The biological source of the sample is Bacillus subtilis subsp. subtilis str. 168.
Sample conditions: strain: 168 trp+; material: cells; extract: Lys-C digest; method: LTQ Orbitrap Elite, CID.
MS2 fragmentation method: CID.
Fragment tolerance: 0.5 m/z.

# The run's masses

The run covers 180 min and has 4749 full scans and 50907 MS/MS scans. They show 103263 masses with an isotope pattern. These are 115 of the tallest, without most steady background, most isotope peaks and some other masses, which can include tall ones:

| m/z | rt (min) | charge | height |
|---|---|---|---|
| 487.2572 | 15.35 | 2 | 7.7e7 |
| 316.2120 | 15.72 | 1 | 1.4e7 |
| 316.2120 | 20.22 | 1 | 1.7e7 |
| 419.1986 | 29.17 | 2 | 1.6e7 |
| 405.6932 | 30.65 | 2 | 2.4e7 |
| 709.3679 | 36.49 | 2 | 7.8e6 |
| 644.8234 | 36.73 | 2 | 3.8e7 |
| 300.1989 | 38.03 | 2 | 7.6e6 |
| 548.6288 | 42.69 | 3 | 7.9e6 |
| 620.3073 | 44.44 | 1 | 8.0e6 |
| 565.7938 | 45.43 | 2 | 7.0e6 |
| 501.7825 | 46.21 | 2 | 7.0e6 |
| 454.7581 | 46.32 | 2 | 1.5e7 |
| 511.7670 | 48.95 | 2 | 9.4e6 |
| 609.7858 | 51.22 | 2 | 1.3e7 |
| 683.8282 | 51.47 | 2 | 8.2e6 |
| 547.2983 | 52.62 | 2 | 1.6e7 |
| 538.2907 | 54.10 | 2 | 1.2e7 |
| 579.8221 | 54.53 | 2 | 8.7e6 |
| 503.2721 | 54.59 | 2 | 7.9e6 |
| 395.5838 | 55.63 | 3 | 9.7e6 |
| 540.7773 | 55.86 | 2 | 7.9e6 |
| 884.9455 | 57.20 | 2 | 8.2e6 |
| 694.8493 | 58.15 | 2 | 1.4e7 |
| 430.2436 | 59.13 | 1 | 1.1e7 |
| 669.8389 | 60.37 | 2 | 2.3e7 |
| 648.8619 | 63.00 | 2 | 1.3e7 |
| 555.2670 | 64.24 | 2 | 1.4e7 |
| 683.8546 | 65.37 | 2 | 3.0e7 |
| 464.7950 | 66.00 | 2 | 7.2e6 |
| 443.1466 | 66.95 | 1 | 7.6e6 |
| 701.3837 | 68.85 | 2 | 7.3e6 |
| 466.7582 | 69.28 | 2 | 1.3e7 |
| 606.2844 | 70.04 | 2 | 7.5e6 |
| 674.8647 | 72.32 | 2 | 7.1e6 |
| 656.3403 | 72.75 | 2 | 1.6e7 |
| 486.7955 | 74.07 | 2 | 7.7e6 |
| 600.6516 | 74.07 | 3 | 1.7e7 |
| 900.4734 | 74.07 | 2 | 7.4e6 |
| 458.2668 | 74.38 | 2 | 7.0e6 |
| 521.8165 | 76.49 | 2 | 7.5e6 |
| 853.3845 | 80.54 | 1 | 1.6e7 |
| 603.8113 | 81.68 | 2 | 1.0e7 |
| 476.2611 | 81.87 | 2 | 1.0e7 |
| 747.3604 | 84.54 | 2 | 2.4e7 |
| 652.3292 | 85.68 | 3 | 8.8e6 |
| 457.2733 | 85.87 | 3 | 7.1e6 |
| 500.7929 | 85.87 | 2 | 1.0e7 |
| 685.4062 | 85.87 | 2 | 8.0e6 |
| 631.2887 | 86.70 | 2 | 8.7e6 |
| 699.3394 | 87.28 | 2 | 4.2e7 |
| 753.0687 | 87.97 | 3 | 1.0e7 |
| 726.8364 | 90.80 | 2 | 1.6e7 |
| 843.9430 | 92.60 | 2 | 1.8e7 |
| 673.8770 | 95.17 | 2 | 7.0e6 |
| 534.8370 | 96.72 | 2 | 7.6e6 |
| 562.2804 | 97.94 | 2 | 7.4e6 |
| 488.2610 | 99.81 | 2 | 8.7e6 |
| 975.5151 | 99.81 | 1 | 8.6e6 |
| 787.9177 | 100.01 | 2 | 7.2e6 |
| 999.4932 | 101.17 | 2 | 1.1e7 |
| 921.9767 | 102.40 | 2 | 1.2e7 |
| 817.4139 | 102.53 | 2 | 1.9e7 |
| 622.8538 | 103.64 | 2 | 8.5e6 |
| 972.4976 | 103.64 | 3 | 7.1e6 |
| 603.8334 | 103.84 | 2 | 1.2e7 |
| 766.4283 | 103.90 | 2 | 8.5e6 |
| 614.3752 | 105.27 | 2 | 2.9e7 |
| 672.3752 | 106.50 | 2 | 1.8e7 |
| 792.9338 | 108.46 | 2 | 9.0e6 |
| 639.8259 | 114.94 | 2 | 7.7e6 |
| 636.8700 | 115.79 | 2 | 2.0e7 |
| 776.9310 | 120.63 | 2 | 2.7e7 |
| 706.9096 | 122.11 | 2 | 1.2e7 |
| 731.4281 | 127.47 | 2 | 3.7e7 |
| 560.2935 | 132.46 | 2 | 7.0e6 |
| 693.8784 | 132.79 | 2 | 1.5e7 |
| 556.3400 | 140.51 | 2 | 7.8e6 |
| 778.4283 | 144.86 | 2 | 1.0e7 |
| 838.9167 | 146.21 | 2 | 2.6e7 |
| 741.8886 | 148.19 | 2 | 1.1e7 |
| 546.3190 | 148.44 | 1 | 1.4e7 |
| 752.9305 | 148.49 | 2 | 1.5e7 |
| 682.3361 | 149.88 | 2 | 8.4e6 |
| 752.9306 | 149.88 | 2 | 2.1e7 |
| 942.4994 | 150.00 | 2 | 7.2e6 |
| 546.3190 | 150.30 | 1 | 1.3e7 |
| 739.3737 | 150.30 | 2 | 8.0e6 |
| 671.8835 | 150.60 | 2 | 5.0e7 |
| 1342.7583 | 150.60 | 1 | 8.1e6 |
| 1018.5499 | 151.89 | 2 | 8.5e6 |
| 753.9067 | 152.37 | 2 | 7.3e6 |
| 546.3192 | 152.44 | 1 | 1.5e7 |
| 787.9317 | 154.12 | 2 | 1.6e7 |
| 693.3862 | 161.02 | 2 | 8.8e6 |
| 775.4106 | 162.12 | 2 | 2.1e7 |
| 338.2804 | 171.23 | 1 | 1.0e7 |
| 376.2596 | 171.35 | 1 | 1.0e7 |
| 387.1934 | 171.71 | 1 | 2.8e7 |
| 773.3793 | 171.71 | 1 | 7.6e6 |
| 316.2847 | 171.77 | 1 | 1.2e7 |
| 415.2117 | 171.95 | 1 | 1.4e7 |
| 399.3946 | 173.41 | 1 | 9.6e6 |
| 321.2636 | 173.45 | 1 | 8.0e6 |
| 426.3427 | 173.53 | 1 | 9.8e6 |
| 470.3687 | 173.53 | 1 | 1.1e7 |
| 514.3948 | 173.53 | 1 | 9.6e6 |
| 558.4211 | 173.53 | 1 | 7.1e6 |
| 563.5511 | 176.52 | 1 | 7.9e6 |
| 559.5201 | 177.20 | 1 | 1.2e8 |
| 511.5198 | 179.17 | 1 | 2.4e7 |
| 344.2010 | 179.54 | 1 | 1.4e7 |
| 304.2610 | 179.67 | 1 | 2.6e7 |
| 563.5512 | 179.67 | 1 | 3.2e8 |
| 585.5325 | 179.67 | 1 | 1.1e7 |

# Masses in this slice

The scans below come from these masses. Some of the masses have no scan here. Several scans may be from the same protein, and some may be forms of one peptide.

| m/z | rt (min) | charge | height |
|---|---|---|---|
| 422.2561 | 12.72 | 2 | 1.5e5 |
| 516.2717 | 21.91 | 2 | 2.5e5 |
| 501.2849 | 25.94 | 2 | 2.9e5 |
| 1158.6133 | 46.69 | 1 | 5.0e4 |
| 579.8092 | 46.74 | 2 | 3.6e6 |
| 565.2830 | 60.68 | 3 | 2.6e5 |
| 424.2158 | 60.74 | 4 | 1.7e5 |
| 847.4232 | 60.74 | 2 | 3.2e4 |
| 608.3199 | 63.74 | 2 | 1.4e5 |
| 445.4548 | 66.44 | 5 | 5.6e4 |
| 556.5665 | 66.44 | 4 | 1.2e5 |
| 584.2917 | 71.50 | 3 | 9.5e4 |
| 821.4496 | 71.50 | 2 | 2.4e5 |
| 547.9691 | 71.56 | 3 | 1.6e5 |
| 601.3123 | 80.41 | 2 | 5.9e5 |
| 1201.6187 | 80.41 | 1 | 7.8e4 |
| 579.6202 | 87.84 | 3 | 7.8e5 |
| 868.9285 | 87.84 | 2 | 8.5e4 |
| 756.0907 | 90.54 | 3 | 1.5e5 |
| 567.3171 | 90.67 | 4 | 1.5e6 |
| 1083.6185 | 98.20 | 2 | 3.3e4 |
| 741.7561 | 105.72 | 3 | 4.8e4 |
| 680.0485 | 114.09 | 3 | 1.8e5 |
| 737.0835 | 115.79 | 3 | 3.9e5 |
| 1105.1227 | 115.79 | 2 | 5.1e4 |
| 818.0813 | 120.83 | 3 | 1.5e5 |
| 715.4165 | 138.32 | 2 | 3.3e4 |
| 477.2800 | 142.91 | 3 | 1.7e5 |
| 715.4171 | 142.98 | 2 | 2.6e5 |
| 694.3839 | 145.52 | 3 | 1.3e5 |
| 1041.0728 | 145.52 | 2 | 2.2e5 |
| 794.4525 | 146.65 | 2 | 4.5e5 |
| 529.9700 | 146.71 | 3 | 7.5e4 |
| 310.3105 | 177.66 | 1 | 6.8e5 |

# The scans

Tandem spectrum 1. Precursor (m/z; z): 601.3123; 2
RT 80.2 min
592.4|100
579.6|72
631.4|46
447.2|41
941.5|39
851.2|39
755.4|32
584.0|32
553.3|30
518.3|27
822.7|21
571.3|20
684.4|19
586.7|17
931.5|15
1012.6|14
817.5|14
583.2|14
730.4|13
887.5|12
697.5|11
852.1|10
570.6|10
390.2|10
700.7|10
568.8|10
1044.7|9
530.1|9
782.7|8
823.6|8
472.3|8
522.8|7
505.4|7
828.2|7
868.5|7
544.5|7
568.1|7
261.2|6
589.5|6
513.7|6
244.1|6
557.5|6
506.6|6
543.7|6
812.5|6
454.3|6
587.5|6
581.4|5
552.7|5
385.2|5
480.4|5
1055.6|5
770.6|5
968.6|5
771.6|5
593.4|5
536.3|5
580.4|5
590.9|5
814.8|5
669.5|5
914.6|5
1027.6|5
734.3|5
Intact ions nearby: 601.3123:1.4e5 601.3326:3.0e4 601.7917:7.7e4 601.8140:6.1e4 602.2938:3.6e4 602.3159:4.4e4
Assignments:
* 390.2 = y3 +NEK
* 447.2 = y4 +G
* 518.3 = y5 +A
* 631.4 = y6 +L
* 730.4 = y7 +V
* 817.5 = y8 +S
* 931.5 = y9 +N
* 1044.7 = y10 +L
* 522.8 = y10^2+
* 385.2 = b3 +(+43.01)-NLN
* 472.3 = b4 +S
* 571.3 = b5 +V
* 684.4 = b6 +L
* 755.4 = b7 +A
* 812.5 = b8 +G
* 1055.6 = b10 +NE
* 914.6 = y9-17
* 454.3 = b4-18
* 553.3 = b5-18
* 592.4 = p-18^2+
Peptide candidates:
* (+43.01)-NLNSVLAGNEK - 0.90
From: Arginase (rocF, P39138)

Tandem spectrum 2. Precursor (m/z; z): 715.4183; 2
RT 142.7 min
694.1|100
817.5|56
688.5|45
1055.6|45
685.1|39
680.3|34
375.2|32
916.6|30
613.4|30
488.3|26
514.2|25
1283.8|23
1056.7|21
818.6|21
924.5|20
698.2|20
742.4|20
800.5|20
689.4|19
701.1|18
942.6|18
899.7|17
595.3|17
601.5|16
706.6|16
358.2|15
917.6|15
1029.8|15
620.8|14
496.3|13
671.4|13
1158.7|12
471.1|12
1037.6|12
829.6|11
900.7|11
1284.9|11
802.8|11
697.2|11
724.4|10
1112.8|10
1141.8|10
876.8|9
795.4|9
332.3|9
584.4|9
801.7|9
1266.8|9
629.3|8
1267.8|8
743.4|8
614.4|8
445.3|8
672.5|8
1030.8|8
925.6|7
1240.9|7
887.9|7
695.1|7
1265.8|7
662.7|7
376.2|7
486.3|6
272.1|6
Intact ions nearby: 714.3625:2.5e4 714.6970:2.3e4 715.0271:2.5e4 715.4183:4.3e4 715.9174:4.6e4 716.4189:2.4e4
Assignments:
* 375.2 = y3 +GK(+43.01)K
* 488.3 = y4 +L
* 601.5 = y5 +L
* 688.5 = y6 +S
* 817.5 = y7 +E
* 916.6 = y8 +V
* 1029.8 = y9 +L
* 1158.7 = y10 +E
* 629.3 = y11^2+ +V
* 272.1 = b3 +TAV
* 514.2 = b5 +EL
* 613.4 = b6 +V
* 742.4 = b7 +E
* 829.6 = b8 +S
* 942.6 = b9 +L
* 1055.6 = b10 +L
* 1112.8 = b11 +G
* 1283.8 = b12 +K(+43.01)
* 358.2 = y3-17
* 584.4 = y5-17
* 671.4 = y6-17
* 496.3 = b5-18
* 724.4 = b7-18
* 924.5 = b9-18
* 1037.6 = b10-18
* 1265.8 = b12-18
* 1266.8 = b12-17
* 486.3 = a5
* 706.6 = p-18^2+
* 376.2 = y3 13C
* 614.4 = b6 13C
* 689.4 = y6 13C
* 743.4 = b7 13C
* 818.6 = y7 13C
* 917.6 = y8 13C
* 925.6 = b9-18 13C
* 1030.8 = y9 13C
* 1056.7 = b10 13C
* 1267.8 = b12-17 13C
* 1284.9 = b12 13C
Peptide candidates:
* TAVELVESLLGK(+43.01)K - 0.90
From: Arginase (rocF, P39138)

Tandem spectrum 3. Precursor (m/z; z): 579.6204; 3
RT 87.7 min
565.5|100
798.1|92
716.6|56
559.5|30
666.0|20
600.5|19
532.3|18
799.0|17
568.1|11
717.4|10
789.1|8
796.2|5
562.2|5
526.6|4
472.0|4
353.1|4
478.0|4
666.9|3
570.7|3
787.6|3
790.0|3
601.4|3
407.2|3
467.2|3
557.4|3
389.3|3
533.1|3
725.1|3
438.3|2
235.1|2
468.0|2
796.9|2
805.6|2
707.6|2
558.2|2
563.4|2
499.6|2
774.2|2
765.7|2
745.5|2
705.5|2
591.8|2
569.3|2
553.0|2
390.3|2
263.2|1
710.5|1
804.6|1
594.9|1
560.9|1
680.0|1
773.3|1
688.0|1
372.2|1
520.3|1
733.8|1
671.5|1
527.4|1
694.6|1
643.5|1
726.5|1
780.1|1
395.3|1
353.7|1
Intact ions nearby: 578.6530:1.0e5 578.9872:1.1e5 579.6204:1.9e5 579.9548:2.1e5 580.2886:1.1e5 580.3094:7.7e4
Assignments:
* 467.2 = y8^2+
* 600.5 = y10^2+ +HE
* 666.0 = y11^2+ +M
* 716.6 = y12^2+ +T
* 798.1 = y13^2+ +Y
* 407.2 = b3 +(+43.01)-VYT
* 789.1 = y13-18^2+
Peptide candidates:
* (+43.01)-VYTMHEIDRLGMTK - 0.85
From: Arginase (rocF, P39138)

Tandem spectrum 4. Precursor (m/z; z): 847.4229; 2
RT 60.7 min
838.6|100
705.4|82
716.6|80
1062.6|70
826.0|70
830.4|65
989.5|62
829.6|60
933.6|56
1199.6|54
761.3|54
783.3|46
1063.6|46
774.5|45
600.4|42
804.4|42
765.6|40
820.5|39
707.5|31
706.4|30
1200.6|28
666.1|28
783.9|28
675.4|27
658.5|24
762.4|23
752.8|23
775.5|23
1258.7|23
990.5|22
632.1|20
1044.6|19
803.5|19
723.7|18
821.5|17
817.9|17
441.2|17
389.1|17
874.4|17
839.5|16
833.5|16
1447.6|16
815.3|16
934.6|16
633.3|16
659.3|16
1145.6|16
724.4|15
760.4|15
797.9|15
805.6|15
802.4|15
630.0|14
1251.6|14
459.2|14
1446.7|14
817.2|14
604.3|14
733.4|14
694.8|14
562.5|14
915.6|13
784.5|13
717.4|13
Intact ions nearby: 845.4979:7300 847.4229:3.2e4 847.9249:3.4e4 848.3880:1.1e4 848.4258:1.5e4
Relative to scan 3, this peptide measures about 43.01 Da lighter. The peaks in common include that scan's y10^2+, y11^2+, y12^2+ and y13^2+.
Assignments:
* 705.4 = y6
* 820.5 = y7 +D
* 933.6 = y8 +I
* 1062.6 = y9 +E
* 1199.6 = y10 +H
* 600.4 = y10^2+
* 666.1 = y11^2+ +M
* 716.6 = y12^2+ +T
* 797.9 = y13^2+ +Y
* 761.3 = b6
* 874.4 = b7 +I
* 989.5 = b8 +D
* 1145.6 = b9 +R
* 1258.7 = b10 +L
* 630.0 = b10^2+
* 658.5 = b11^2+ +G
* 1446.7 = b12 +M
* 774.5 = b13^2+ +T
* 802.4 = y7-18
* 803.5 = y7-17
* 915.6 = y8-18
* 1044.6 = y9-18
* 604.3 = a5
* 733.4 = a6
* 838.6 = p-18^2+
* 706.4 = y6 13C
* 762.4 = b6 13C
* 821.5 = y7 13C
* 934.6 = y8 13C
* 990.5 = b8 13C
* 1063.6 = y9 13C
* 1200.6 = y10 13C
Peptide candidates:
* VYTMHEIDRLGMTK - 0.99
From: Arginase (rocF, P39138)

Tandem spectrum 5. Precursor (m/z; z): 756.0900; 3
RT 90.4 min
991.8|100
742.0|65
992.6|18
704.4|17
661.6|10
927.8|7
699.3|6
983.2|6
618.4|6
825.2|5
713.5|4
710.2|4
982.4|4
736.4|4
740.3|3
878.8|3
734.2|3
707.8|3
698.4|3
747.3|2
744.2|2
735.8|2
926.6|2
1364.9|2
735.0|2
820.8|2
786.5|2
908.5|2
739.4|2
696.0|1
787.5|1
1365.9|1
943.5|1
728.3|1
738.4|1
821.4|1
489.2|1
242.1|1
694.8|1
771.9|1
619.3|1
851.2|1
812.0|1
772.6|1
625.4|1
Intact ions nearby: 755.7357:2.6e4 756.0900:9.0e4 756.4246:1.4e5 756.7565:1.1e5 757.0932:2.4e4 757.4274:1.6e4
Assignments:
* 618.4 = y5
* 878.8 = y16^2+
* 991.8 = y18^2+ +PE
* 661.6 = y18^3+
* 704.4 = y19^3+ +K
* 825.2 = b15^2+
* 713.5 = y13-18^2+
* 619.3 = y5 13C
Peptide candidates:
* (+43.01)-IKPENVVIIGARSLDEGERK - 0.35
From: Arginase (rocF, P39138), if the peptide is right

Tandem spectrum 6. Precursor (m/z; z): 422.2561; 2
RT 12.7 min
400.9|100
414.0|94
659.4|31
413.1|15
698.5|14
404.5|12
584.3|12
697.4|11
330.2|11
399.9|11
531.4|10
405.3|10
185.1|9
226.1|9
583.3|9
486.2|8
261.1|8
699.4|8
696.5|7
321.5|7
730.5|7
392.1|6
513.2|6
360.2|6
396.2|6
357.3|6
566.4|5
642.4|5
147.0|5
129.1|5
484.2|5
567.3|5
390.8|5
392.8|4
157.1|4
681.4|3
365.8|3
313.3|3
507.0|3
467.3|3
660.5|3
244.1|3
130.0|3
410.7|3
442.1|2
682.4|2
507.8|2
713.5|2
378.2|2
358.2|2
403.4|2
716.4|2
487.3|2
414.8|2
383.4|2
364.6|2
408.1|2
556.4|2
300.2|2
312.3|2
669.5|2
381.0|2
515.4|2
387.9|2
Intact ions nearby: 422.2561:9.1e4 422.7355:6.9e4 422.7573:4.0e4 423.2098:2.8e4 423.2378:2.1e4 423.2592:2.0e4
Assignments:
* 147.0 = y1 +K
* 261.1 = y2 +N
* 360.2 = y3 +V
* 531.4 = y4 +K(+43.01)
* 659.4 = y5 +Q
* 330.2 = y5^2+
* 730.5 = y6 +A
* 185.1 = b2 +LA
* 313.3 = b3 +Q
* 484.2 = b4 +K(+43.01)
* 583.3 = b5 +V
* 697.4 = b6 +N
* 129.1 = y1-18
* 244.1 = y2-17
* 642.4 = y5-17
* 713.5 = y6-17
* 467.3 = b4-17
* 566.4 = b5-17
* 157.1 = a2
* 413.1 = p-18^2+
* 660.5 = y5 13C
Peptide candidates:
* LAQK(+43.01)VNK - 0.90
From: Arginase (rocF, P39138)

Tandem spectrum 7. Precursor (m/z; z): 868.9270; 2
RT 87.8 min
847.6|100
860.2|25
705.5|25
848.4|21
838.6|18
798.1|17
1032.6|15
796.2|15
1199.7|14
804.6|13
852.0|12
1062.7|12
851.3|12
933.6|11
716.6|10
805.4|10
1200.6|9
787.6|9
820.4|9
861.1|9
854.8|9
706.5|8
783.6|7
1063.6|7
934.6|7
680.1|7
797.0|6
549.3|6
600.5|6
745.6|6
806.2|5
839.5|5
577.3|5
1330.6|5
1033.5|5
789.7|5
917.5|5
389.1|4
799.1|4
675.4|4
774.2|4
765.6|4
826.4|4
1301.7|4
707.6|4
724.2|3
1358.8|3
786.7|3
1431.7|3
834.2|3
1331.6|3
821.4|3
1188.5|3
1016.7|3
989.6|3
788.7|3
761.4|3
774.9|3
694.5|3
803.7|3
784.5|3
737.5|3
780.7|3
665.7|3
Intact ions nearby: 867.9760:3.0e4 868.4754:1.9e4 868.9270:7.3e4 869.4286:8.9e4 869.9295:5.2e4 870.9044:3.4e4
The same neutral mass as scan 3, at another charge and at about the same time. Recurring here: that scan's y10^2+, y12^2+ and y13^2+.
Assignments:
* 549.3 = y5
* 705.5 = y6 +R
* 820.4 = y7 +D
* 933.6 = y8 +I
* 1062.7 = y9 +E
* 1199.7 = y10 +H
* 600.5 = y10^2+
* 1431.7 = y12 +TM
* 716.6 = y12^2+
* 798.1 = y13^2+ +Y
* 675.4 = b5
* 917.5 = b7 +EI
* 1032.6 = b8 +D
* 1188.5 = b9 +R
* 1301.7 = b10 +L
* 1358.8 = b11 +G
* 796.2 = b13^2+ +MT
* 860.2 = p-18^2+
* 706.5 = y6 13C
* 821.4 = y7 13C
* 934.6 = y8 13C
* 1033.5 = b8 13C
* 1063.6 = y9 13C
* 1200.6 = y10 13C
Peptide candidates:
* (+43.01)-VYTMHEIDRLGMTK - 0.90
From: Arginase (rocF, P39138)

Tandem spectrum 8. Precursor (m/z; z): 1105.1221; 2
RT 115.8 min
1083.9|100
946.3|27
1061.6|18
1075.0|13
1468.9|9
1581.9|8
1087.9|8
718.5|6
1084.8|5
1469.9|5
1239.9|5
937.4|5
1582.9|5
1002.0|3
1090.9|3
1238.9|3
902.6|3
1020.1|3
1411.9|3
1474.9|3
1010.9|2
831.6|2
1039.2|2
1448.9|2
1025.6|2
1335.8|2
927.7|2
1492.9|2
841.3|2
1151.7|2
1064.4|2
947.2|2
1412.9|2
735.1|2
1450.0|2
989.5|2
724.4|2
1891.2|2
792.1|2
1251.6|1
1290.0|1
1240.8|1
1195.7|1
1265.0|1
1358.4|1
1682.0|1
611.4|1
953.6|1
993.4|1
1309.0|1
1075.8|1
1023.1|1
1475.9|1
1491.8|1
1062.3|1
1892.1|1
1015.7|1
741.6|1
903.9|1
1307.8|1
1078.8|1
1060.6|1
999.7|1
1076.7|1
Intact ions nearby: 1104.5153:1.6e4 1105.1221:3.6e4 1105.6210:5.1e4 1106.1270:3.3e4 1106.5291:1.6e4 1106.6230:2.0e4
Assignments:
* 718.5 = y8
* 831.6 = y9 +I
* 902.6 = y10 +A
* 1239.9 = y13 +HSI
* 1411.9 = y15 +GD
* 1468.9 = y16 +G
* 1581.9 = y17 +L
* 1307.8 = b12
* 1474.9 = b14-17
* 946.3 = y20^2+ or b19^2+
* 1240.8 = y13 13C
* 1412.9 = y15 13C
* 1469.9 = y16 13C
* 1475.9 = b14-17 13C
* 1582.9 = y17 13C
Peptide candidates:
* (+43.01)-KFPLVLGGDHSIAIGTLAGTAK - 0.20
* K(+43.01)FPLVLGGDHSIAIGTLAGTAK - 0.20
Localization is not certain.
From: Arginase (rocF, P39138), if the peptide is right

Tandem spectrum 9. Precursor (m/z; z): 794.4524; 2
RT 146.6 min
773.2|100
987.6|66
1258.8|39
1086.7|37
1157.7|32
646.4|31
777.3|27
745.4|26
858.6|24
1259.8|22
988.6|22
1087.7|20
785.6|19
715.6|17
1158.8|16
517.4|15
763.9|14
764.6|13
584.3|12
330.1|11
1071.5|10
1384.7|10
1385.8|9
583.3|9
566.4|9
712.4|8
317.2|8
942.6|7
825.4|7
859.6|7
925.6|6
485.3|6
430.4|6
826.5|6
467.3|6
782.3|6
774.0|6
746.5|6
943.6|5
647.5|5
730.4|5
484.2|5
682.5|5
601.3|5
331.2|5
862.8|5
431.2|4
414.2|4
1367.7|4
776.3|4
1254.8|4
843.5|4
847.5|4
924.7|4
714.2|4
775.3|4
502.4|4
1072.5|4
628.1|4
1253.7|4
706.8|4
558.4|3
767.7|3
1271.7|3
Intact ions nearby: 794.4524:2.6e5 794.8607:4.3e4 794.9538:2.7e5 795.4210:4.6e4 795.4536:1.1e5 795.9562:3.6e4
Assignments:
* 317.2 = y3 +LGK
* 430.4 = y4 +L
* 517.4 = y5 +S
* 646.4 = y6 +E
* 745.4 = y7 +V
* 858.6 = y8 +L
* 987.6 = y9 +E
* 1086.7 = y10 +V
* 1157.7 = y11 +A
* 1258.8 = y12 +T
* 715.6 = y13^2+ +K(+43.01)
* 330.1 = b3 +TGK(+43.01)
* 502.4 = b5 +TA
* 601.3 = b6 +V
* 730.4 = b7 +E
* 843.5 = b8 +L
* 942.6 = b9 +V
* 1071.5 = b10 +E
* 1271.7 = b12 +SL
* 1384.7 = b13 +L
* 414.2 = b4-17
* 484.2 = b5-18
* 485.3 = b5-17
* 583.3 = b6-18
* 584.3 = b6-17
* 712.4 = b7-18
* 825.4 = b8-18
* 925.6 = b9-17
* 1253.7 = b12-18
* 1254.8 = b12-17
* 1367.7 = b13-17
* 785.6 = p-18^2+
* 647.5 = y6 13C
* 746.5 = y7 13C
* 859.6 = y8 13C
* 943.6 = b9 13C
* 988.6 = y9 13C
* 1072.5 = b10 13C
* 1087.7 = y10 13C
* 1158.8 = y11 13C
* 1259.8 = y12 13C
* 1385.8 = b13 13C
Peptide candidates:
* TGK(+43.01)TAVELVESLLGK - 0.90
From: Arginase (rocF, P39138)

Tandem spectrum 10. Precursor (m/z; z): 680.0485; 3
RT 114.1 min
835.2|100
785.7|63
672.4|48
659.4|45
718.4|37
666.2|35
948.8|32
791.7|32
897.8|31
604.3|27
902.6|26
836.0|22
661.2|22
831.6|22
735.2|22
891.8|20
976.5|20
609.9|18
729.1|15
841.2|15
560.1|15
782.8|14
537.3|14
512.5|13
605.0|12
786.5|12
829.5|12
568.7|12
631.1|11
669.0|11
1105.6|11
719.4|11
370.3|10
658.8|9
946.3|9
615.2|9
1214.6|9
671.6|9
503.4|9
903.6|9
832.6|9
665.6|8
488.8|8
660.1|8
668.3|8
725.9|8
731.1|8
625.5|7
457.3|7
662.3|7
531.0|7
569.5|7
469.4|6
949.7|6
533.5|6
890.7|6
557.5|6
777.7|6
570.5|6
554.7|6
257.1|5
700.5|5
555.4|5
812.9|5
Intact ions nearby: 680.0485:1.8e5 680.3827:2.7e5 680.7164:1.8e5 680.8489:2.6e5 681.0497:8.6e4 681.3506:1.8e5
Assignments:
* 718.4 = y8
* 831.6 = y9 +I
* 902.6 = y10 +A
* 735.2 = y16^2+
* 791.7 = y17^2+ +L
* 841.2 = y18^2+ +V
* 897.8 = y19^2+ +L
* 946.3 = y20^2+ +P
* 631.1 = y20^3+
* 457.3 = b4
* 512.5 = b10^2+
* 568.7 = b11^2+ +I
* 604.3 = b12^2+ +A
* 700.5 = y8-18
* 669.0 = y14-18^2+
* 725.9 = y16-18^2+
* 503.4 = b10-18^2+
* 731.1 = b15-18^2+
* 560.1 = b11-18^2+ or y6
* 661.2 = y7 or b13^2+
* 719.4 = y8 13C
* 832.6 = y9 13C
* 903.6 = y10 13C
Peptide candidates:
* FPLVLGGDHSIAIGTLAGTAK - 0.99
From: Arginase (rocF, P39138)

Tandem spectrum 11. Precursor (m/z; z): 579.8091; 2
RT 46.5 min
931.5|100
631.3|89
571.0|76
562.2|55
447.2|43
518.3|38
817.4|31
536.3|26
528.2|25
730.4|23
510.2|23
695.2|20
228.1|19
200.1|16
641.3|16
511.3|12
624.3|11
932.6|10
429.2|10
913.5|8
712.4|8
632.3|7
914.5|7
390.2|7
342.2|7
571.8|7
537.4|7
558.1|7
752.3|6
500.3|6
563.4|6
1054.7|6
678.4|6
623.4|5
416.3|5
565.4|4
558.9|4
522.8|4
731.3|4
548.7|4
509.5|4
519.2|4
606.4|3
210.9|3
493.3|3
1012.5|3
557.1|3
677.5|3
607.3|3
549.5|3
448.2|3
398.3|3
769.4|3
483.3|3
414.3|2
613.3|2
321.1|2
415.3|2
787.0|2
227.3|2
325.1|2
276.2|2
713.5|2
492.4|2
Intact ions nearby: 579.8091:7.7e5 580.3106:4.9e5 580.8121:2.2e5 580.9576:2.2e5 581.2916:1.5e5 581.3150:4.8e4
Against scan 1, the neutral mass is about 43.01 Da lighter. Shared peaks include scan 1's y3, y4, y5, y6, y7, y8, y9 and y10^2+. Shifted by that mass: that scan's b3 to 342.2, b4 to 429.2, b5 to 528.2, b6 to 641.3, b8 to 769.4.
Assignments:
* 276.2 = y2 +EK
* 390.2 = y3 +N
* 447.2 = y4 +G
* 518.3 = y5 +A
* 631.3 = y6 +L
* 730.4 = y7 +V
* 817.4 = y8 +S
* 931.5 = y9 +N
* 522.8 = y10^2+ +L
* 228.1 = b2 +NL
* 342.2 = b3 +N
* 429.2 = b4 +S
* 528.2 = b5 +V
* 641.3 = b6 +L
* 769.4 = b8 +AG
* 1012.5 = b10 +NE
* 913.5 = y9-18
* 325.1 = b3-17
* 510.2 = b5-18
* 623.4 = b6-18
* 624.3 = b6-17
* 200.1 = a2
* 571.0 = p-18^2+
* 448.2 = y4 13C
* 519.2 = y5 13C
* 632.3 = y6 13C
* 731.3 = y7 13C
* 932.6 = y9 13C
Peptide candidates:
* NLNSVLAGNEK - 0.99
From: Arginase (rocF, P39138)

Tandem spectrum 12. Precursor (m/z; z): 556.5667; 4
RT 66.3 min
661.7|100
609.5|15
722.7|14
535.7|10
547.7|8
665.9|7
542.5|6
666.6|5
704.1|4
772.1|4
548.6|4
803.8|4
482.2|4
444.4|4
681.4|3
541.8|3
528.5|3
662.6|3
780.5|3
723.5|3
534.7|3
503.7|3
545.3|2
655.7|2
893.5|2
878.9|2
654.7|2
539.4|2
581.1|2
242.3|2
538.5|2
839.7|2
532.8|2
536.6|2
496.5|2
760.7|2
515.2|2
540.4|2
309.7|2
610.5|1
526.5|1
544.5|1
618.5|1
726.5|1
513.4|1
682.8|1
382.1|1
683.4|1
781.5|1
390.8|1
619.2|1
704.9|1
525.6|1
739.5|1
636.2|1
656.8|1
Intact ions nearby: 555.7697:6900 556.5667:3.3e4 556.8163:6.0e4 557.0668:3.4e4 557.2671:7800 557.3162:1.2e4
Assignments:
* 545.3 = y9^2+
* 609.5 = y11^2+ +GA
* 665.9 = y12^2+ +I
* 722.7 = y13^2+ +I
* 772.1 = y14^2+ +V
* 878.9 = y16^2+ +NV
* 661.7 = y18^3+ +PE
* 681.4 = b6
* 780.5 = b7 +V
* 893.5 = b8 +I
* 781.5 = b7 13C
Peptide candidates:
* IKPENVVIIGARSLDEGERK - 0.99
From: Arginase (rocF, P39138)

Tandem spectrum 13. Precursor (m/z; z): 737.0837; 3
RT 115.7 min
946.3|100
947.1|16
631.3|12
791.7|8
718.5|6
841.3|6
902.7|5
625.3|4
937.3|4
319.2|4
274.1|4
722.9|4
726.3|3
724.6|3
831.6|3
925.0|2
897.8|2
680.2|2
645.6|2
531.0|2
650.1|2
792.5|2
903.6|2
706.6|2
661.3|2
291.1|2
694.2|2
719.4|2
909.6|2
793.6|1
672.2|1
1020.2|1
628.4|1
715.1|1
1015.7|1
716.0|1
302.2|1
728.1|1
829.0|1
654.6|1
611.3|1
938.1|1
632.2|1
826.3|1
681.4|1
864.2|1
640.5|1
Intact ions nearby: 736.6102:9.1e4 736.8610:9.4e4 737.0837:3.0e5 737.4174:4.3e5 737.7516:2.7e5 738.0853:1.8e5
Relative to scan 10, this peptide measures about 171.11 Da heavier. Recurring here: scan 10's y8, y9, y10, y17^2+, y18^2+ and y19^2+.
Assignments:
* 718.5 = y8
* 831.6 = y9 +I
* 902.7 = y10 +A
* 791.7 = y17^2+
* 841.3 = y18^2+ +V
* 897.8 = y19^2+ +L
* 724.6 = b6-17
* 631.3 = y20^3+ or b19^3+
* 946.3 = y20^2+ or b19^2+
* 719.4 = y8 13C
* 903.6 = y10 13C
Peptide candidates:
* (+43.01)-KFPLVLGGDHSIAIGTLAGTAK - 0.60
* K(+43.01)FPLVLGGDHSIAIGTLAGTAK - 0.30
Localization is not certain.
From: Arginase (rocF, P39138)

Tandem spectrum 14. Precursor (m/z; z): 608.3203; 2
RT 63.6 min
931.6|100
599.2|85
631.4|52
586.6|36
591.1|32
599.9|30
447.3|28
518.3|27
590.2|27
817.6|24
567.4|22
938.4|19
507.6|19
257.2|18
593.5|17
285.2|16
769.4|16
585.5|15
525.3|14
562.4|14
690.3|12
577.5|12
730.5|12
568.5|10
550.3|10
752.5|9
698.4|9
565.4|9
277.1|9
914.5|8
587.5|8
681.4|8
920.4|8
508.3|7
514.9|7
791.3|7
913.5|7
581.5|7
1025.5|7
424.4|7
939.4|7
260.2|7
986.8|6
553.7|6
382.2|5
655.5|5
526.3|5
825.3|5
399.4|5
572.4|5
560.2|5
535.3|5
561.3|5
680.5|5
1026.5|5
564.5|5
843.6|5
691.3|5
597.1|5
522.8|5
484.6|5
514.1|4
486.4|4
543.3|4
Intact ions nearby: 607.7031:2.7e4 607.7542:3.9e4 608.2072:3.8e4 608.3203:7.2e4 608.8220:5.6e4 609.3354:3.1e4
Against scan 11, this peptide measures about 57.02 Da heavier. Recurring here: scan 11's y4, y5, y6, y7, y8, y9 and y10^2+. Shifted by that mass: that scan's b2 to 285.2, b3 to 399.4, b4 to 486.4, b5 to 585.5, b6 to 698.4.
Assignments:
* 447.3 = y4
* 518.3 = y5 +A
* 631.4 = y6 +L
* 730.5 = y7 +V
* 817.6 = y8 +S
* 931.6 = y9 +N
* 522.8 = y10^2+ +L
* 285.2 = b2 +(+57.02)-NL
* 399.4 = b3 +N
* 486.4 = b4 +S
* 585.5 = b5 +V
* 698.4 = b6 +L
* 769.4 = b7 +A
* 913.5 = y9-18
* 914.5 = y9-17
* 382.2 = b3-17
* 567.4 = b5-18
* 680.5 = b6-18
* 681.4 = b6-17
* 752.5 = b7-17
* 257.2 = a2
* 599.2 = p-18^2+
* 568.5 = b5-18 13C
Peptide candidates:
* (+57.02)-NLNSVLAGNEK - 0.70
From: Arginase (rocF, P39138), if the peptide is right

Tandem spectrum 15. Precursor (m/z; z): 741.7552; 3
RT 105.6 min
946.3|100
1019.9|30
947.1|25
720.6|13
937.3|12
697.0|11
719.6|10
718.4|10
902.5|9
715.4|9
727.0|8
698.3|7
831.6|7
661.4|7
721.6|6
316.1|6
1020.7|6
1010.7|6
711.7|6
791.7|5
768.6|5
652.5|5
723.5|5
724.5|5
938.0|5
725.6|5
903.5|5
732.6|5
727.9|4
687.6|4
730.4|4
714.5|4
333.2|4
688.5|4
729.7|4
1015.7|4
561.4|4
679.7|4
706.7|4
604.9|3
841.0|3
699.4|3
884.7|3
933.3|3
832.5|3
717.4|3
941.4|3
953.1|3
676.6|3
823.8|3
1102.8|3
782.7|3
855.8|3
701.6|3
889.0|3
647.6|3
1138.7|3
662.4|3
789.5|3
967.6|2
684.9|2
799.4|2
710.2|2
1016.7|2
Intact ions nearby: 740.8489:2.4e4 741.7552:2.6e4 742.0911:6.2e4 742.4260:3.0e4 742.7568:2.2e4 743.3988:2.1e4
Compared with scan 10, this peptide measures about 185.12 Da heavier. The peaks in common include scan 10's y8, y9, y10, y18^2+ and y20^2+. Shifted by that mass, divided by the ion's charge: scan 10's b10^2+ to 604.9 (b11^2+ here), b12^2+ to 697.0 (b13^2+ here).
Assignments:
* 718.4 = y8
* 831.6 = y9 +I
* 902.5 = y10 +A
* 1015.7 = y11 +I
* 1102.8 = y12 +S
* 841.0 = y18^2+
* 946.3 = y20^2+ +PL
* 1019.9 = y21^2+ +F
* 333.2 = b2 +(+57.02)-KF
* 604.9 = b11^2+
* 697.0 = b13^2+ +IA
* 953.1 = b19^2+
* 937.3 = y20-18^2+
* 903.5 = y10 13C
* 1016.7 = y11 13C
Peptide candidates:
* (+57.02)-KFPLVLGGDHSIAIGTLAGTAK - 0.85
From: Arginase (rocF, P39138)

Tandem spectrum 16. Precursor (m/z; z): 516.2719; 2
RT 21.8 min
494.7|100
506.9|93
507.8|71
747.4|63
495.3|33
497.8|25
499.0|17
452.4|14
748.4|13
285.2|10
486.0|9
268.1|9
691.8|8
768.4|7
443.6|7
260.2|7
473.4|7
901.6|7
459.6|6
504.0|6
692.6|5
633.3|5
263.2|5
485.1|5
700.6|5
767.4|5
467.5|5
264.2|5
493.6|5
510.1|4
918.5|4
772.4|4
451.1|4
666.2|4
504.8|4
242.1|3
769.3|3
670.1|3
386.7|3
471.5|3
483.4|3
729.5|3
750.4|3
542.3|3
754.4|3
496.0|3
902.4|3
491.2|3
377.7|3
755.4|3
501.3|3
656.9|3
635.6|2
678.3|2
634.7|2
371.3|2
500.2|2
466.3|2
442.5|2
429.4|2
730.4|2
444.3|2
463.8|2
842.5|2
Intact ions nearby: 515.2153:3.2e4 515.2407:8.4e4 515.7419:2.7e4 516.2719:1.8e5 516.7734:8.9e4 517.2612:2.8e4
Assignments:
* 260.2 = y2 +LK
* 633.3 = y5 +DEE
* 747.4 = y6 +N
* 918.5 = y7 +K(+43.01)
* 285.2 = b2 +IK(+43.01)
* 772.4 = b6
* 242.1 = y2-18
* 268.1 = b2-17
* 506.9 = p-18^2+
* 748.4 = y6 13C
Peptide candidates:
* IK(+43.01)NDEELK - 0.90
From: Arginase (rocF, P39138)

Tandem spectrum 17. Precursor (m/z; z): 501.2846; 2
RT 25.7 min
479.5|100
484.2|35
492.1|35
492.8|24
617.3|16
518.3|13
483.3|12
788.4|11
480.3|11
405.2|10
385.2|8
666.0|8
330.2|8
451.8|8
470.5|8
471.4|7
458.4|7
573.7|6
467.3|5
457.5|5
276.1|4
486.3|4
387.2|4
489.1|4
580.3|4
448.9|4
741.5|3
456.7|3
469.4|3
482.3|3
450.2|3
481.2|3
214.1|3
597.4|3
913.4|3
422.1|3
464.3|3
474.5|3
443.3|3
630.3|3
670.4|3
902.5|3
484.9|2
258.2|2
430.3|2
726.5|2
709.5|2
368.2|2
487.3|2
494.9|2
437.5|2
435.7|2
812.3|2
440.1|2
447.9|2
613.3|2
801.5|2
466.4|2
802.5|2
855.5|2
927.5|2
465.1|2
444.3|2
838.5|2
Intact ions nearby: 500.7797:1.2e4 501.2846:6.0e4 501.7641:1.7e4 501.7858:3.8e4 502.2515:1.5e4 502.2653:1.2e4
Assignments:
* 276.1 = y2 +EK
* 405.2 = y3 +E
* 518.3 = y4 +I
* 617.3 = y5 +V
* 788.4 = y6 +K(+43.01)
* 902.5 = y7 +N
* 451.8 = y7^2+
* 214.1 = b2 +VN
* 385.2 = b3 +K(+43.01)
* 484.2 = b4 +V
* 597.4 = b5 +I
* 726.5 = b6 +E
* 258.2 = y2-18
* 387.2 = y3-18
* 368.2 = b3-17
* 467.3 = b4-17
* 580.3 = b5-17
* 492.1 = p-18^2+
Peptide candidates:
* VNK(+43.01)VIEEK - 0.90
From: Arginase (rocF, P39138)

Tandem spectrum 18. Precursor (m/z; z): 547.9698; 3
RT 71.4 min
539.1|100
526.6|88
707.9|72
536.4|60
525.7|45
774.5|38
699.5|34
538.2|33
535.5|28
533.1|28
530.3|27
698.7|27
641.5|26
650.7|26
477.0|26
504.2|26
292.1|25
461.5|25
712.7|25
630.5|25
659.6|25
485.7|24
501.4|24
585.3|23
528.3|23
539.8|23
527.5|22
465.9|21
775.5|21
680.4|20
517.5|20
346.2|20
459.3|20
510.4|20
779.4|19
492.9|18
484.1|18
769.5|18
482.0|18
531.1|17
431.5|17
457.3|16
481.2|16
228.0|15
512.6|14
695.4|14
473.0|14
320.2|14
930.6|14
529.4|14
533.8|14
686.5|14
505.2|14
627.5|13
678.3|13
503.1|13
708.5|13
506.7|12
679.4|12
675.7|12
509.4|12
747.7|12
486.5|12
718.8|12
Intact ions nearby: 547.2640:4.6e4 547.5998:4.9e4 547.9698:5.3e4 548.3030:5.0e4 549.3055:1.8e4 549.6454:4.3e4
Relative to scan 11, this peptide measures about 483.28 Da heavier. The peaks in common include that scan's b5, b6 and b8. Shifted by that mass: that scan's y4 to 930.6 (y8 here).
Assignments:
* 346.2 = y3 +AQK
* 459.3 = y4 +L
* 630.5 = y5 +K(+43.01)
* 930.6 = y8 +GNE
* 465.9 = y8^2+
* 501.4 = y9^2+ +A
* 707.9 = y13^2+
* 528.3 = b5
* 641.5 = b6 +L
* 769.5 = b8 +AG
* 510.4 = b5-18 or y14^3+
Peptide candidates:
* NLNSVLAGNEK(+43.01)LAQK - 0.85
From: Arginase (rocF, P39138)

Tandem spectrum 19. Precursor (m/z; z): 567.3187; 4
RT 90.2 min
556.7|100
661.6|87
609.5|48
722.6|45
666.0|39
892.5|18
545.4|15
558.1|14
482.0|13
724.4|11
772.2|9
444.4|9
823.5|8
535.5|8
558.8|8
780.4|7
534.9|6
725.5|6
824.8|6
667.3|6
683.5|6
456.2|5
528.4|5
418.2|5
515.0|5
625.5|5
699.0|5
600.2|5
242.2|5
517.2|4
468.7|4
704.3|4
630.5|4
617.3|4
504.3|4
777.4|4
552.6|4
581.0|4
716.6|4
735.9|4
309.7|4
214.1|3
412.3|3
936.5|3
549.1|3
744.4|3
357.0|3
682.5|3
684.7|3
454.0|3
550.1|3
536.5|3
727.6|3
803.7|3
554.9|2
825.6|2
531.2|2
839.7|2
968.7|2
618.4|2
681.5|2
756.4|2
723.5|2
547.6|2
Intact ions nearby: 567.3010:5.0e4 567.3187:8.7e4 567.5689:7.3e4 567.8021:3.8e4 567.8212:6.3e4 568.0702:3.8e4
Relative to scan 12, the neutral mass is about 43.01 Da heavier. Shared peaks include scan 12's y11^2+, y12^2+, y13^2+, y14^2+ and y18^3+. Shifted by that mass: scan 12's b6 to 724.4, b7 to 823.5, b8 to 936.5.
Assignments:
* 609.5 = y11^2+
* 666.0 = y12^2+ +I
* 444.4 = y12^3+
* 722.6 = y13^2+ +I
* 482.0 = y13^3+
* 772.2 = y14^2+ +V
* 661.6 = y18^3+
* 625.5 = b5
* 724.4 = b6 +V
* 823.5 = b7 +V
* 936.5 = b8 +I
* 725.5 = b6 13C
Peptide candidates:
* (+43.01)-IKPENVVIIGARSLDEGERK - 0.65
From: Arginase (rocF, P39138), if the peptide is right

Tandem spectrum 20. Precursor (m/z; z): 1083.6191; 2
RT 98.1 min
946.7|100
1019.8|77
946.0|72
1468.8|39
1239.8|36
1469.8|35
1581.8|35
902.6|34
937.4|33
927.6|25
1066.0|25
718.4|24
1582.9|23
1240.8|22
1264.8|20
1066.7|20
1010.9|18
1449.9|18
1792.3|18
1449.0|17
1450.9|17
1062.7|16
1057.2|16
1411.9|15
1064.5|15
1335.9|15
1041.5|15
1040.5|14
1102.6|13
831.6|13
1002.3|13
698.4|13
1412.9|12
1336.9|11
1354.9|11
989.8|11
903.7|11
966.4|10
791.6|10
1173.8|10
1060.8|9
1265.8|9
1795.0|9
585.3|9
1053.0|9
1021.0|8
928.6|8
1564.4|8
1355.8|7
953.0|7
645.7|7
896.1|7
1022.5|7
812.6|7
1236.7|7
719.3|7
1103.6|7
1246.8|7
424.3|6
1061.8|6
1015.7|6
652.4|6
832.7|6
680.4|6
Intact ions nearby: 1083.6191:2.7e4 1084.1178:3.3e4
Against scan 15, the neutral mass is about 57.02 Da lighter. The peaks in common include that scan's y8, y9, y10, y11, y12, y20^2+ and y21^2+.
Assignments:
* 718.4 = y8
* 831.6 = y9 +I
* 902.6 = y10 +A
* 1015.7 = y11 +I
* 1102.6 = y12 +S
* 1239.8 = y13 +H
* 1354.9 = y14 +D
* 1411.9 = y15 +G
* 1468.8 = y16 +G
* 1581.8 = y17 +L
* 791.6 = y17^2+
* 946.0 = y20^2+ +PLV
* 1019.8 = y21^2+ +F
* 585.3 = b5
* 698.4 = b6 +L
* 812.6 = b8 +GG
* 927.6 = b9 +D
* 1064.5 = b10 +H
* 1264.8 = b12 +SI
* 1335.9 = b13 +A
* 1449.0 = b14 +I
* 896.1 = b18^2+
* 680.4 = b6-18
* 1246.8 = b12-18
* 1236.7 = a12
* 1010.9 = b21^2+ or y21-18^2+
* 719.3 = y8 13C
* 832.7 = y9 13C
* 903.7 = y10 13C
* 928.6 = b9 13C
* 1103.6 = y12 13C
* 1240.8 = y13 13C
* 1265.8 = b12 13C
* 1336.9 = b13 13C
* 1355.8 = y14 13C
* 1412.9 = y15 13C
* 1449.9 = b14 13C
* 1469.8 = y16 13C
* 1582.9 = y17 13C
Peptide candidates:
* KFPLVLGGDHSIAIGTLAGTAK - 0.99
From: Arginase (rocF, P39138)

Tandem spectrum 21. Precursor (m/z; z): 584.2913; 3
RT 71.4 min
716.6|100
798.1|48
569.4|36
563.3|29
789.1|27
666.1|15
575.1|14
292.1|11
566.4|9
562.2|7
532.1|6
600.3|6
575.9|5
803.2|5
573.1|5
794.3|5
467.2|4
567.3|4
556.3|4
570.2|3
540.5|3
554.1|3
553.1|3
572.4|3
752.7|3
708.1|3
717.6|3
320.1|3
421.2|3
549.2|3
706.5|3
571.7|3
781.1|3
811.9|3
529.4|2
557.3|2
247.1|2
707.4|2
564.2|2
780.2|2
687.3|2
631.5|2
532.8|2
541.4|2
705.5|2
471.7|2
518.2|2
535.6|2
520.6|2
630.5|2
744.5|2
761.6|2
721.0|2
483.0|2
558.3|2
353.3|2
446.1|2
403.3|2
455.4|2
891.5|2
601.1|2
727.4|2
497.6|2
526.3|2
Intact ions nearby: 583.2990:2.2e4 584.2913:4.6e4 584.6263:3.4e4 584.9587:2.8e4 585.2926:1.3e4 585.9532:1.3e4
Against scan 4, this peptide measures about 57.02 Da heavier. Shared peaks include that scan's y6, y10^2+, y11^2+, y12^2+ and y13^2+.
Assignments:
* 549.2 = y5
* 705.5 = y6 +R
* 467.2 = y8^2+ +ID
* 600.3 = y10^2+ +HE
* 666.1 = y11^2+ +M
* 716.6 = y12^2+ +T
* 798.1 = y13^2+ +Y
* 320.1 = b2 +(+57.02)-VY
* 421.2 = b3 +T
* 789.1 = y13-18^2+
* 292.1 = a2
Peptide candidates:
* (+57.02)-VYTMHEIDRLGMTK - 0.85
From: Arginase (rocF, P39138)

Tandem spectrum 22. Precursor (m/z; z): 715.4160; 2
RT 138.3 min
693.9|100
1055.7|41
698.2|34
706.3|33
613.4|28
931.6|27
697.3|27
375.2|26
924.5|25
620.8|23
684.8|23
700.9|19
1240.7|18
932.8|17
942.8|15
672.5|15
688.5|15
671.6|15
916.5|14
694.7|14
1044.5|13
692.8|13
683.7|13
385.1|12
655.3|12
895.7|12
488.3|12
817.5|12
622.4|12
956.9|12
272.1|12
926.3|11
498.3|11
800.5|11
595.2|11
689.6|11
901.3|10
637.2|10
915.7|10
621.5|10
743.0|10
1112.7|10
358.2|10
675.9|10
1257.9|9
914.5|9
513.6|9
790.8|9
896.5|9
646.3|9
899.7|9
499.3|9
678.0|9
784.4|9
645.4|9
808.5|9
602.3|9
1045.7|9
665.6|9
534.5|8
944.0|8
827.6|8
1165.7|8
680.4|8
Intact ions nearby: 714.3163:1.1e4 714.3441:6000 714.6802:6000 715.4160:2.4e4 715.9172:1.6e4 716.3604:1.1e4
The same precursor as scan 2, but 4 min earlier. Recurring here: scan 2's b6, b10, b11, y3, y4, y6, y7 and y8.
Assignments:
* 375.2 = y3 +GK(+43.01)K
* 488.3 = y4 +L
* 688.5 = y6 +SL
* 817.5 = y7 +E
* 916.5 = y8 +V
* 1257.9 = y11 +VEL
* 272.1 = b3 +TAV
* 613.4 = b6 +ELV
* 1055.7 = b10
* 1112.7 = b11 +G
* 358.2 = y3-17
* 800.5 = y7-17
* 1240.7 = y11-17
* 924.5 = b9-18
* 706.3 = p-18^2+
Peptide candidates:
* TAVELVESLLGK(+43.01)K - 0.65
* TAVELVESLLGKK(+43.01) - 0.25
Localization is not certain.
From: Arginase (rocF, P39138)

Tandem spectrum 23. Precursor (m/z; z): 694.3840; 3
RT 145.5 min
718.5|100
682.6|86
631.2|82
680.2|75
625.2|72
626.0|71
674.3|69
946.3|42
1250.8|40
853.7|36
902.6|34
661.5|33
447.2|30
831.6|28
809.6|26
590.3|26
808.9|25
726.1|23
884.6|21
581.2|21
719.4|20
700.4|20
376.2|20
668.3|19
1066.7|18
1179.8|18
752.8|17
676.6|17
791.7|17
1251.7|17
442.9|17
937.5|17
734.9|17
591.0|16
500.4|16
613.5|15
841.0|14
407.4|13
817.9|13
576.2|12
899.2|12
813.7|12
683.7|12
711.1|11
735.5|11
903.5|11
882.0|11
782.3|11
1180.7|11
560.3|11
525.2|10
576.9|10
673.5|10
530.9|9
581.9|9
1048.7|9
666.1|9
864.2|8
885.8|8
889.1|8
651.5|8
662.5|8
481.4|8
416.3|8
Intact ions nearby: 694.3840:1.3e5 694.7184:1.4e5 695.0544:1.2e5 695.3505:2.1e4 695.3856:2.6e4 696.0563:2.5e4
Compared with scan 10, the neutral mass is about 43.01 Da heavier. The peaks in common include scan 10's y8, y9, y10, y16^2+, y17^2+, y18^2+, y20^2+ and y20^3+. Moved by the same mass, divided by the ion's charge: that scan's b4 to 500.4, b11^2+ to 590.3.
Assignments:
* 376.2 = y4
* 447.2 = y5 +A
* 560.3 = y6 +L
* 661.5 = y7 +T
* 718.5 = y8 +G
* 831.6 = y9 +I
* 416.3 = y9^2+
* 902.6 = y10 +A
* 734.9 = y16^2+
* 791.7 = y17^2+ +L
* 841.0 = y18^2+ +V
* 946.3 = y20^2+ +PL
* 631.2 = y20^3+
* 500.4 = b4
* 613.5 = b5 +L
* 1066.7 = b10
* 590.3 = b11^2+ +I
* 1250.8 = b12 +A
* 682.6 = b13^2+ +I
* 711.1 = b14^2+ +G
* 817.9 = b16^2+ +TL
* 853.7 = b17^2+ +A
* 882.0 = b18^2+ +G
* 700.4 = y8-18
* 884.6 = y10-18
* 481.4 = b9-18^2+
* 673.5 = b13-18^2+
* 662.5 = y7 13C
* 719.4 = y8 13C
* 885.8 = y10-18 13C
* 903.5 = y10 13C
* 1251.7 = b12 13C
Peptide candidates:
* (+43.01)-FPLVLGGDHSIAIGTLAGTAK - 0.85
From: Arginase (rocF, P39138)

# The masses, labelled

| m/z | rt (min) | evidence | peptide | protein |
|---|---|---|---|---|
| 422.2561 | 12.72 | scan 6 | LAQK(+43.01)VNK | rocF |
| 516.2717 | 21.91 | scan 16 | IK(+43.01)NDEELK | rocF |
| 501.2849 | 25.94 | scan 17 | VNK(+43.01)VIEEK | rocF |
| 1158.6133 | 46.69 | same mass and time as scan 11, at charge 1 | NLNSVLAGNEK | rocF |
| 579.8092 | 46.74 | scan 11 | NLNSVLAGNEK | rocF |
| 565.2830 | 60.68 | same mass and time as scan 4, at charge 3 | VYTMHEIDRLGMTK | rocF |
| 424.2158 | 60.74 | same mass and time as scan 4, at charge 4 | VYTMHEIDRLGMTK | rocF |
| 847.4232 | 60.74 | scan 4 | VYTMHEIDRLGMTK | rocF |
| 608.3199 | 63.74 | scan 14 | (+57.02)-NLNSVLAGNEK (uncertain) | rocF, if the peptide is right |
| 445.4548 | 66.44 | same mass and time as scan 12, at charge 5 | IKPENVVIIGARSLDEGERK | rocF |
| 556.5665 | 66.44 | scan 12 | IKPENVVIIGARSLDEGERK | rocF |
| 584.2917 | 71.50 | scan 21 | (+57.02)-VYTMHEIDRLGMTK | rocF |
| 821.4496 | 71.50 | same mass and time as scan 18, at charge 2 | NLNSVLAGNEK(+43.01)LAQK | rocF |
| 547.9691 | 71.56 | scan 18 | NLNSVLAGNEK(+43.01)LAQK | rocF |
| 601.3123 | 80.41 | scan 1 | (+43.01)-NLNSVLAGNEK | rocF |
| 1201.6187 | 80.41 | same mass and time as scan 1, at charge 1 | (+43.01)-NLNSVLAGNEK | rocF |
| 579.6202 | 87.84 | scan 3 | (+43.01)-VYTMHEIDRLGMTK | rocF |
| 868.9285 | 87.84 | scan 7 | (+43.01)-VYTMHEIDRLGMTK | rocF |
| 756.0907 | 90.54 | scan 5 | (+43.01)-IKPENVVIIGARSLDEGERK (only a guess) | rocF, if the peptide is right |
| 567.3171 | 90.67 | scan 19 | (+43.01)-IKPENVVIIGARSLDEGERK (uncertain) | rocF, if the peptide is right |
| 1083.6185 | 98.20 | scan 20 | KFPLVLGGDHSIAIGTLAGTAK | rocF |
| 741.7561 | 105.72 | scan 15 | (+57.02)-KFPLVLGGDHSIAIGTLAGTAK | rocF |
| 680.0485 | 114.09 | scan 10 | FPLVLGGDHSIAIGTLAGTAK | rocF |
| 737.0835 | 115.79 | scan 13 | (+43.01)-KFPLVLGGDHSIAIGTLAGTAK (site uncertain) | rocF |
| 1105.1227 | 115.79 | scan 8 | (+43.01)-KFPLVLGGDHSIAIGTLAGTAK (only a guess) | rocF, if the peptide is right |
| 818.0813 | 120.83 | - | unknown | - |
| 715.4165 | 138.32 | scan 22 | TAVELVESLLGK(+43.01)K (site uncertain) | rocF |
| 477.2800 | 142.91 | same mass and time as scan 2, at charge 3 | TAVELVESLLGK(+43.01)K | rocF |
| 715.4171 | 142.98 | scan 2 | TAVELVESLLGK(+43.01)K | rocF |
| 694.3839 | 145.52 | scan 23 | (+43.01)-FPLVLGGDHSIAIGTLAGTAK | rocF |
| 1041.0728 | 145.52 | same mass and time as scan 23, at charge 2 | (+43.01)-FPLVLGGDHSIAIGTLAGTAK | rocF |
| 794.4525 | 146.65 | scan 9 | TGK(+43.01)TAVELVESLLGK | rocF |
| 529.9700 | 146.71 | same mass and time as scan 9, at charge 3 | TGK(+43.01)TAVELVESLLGK | rocF |
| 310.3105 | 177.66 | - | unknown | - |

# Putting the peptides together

- Scans 1, 2, 3, 4, 6, 7, 9, 10, 11, 12, 13, 15, 16, 17, 18, 20, 21, 22 and 23: 11 peptides of Arginase (rocF, P39138). These scans cover residues 57-109, 162-181, 190-203 and 279-294 of its 296 residues. Scans 5, 8, 14 and 19 may belong here too.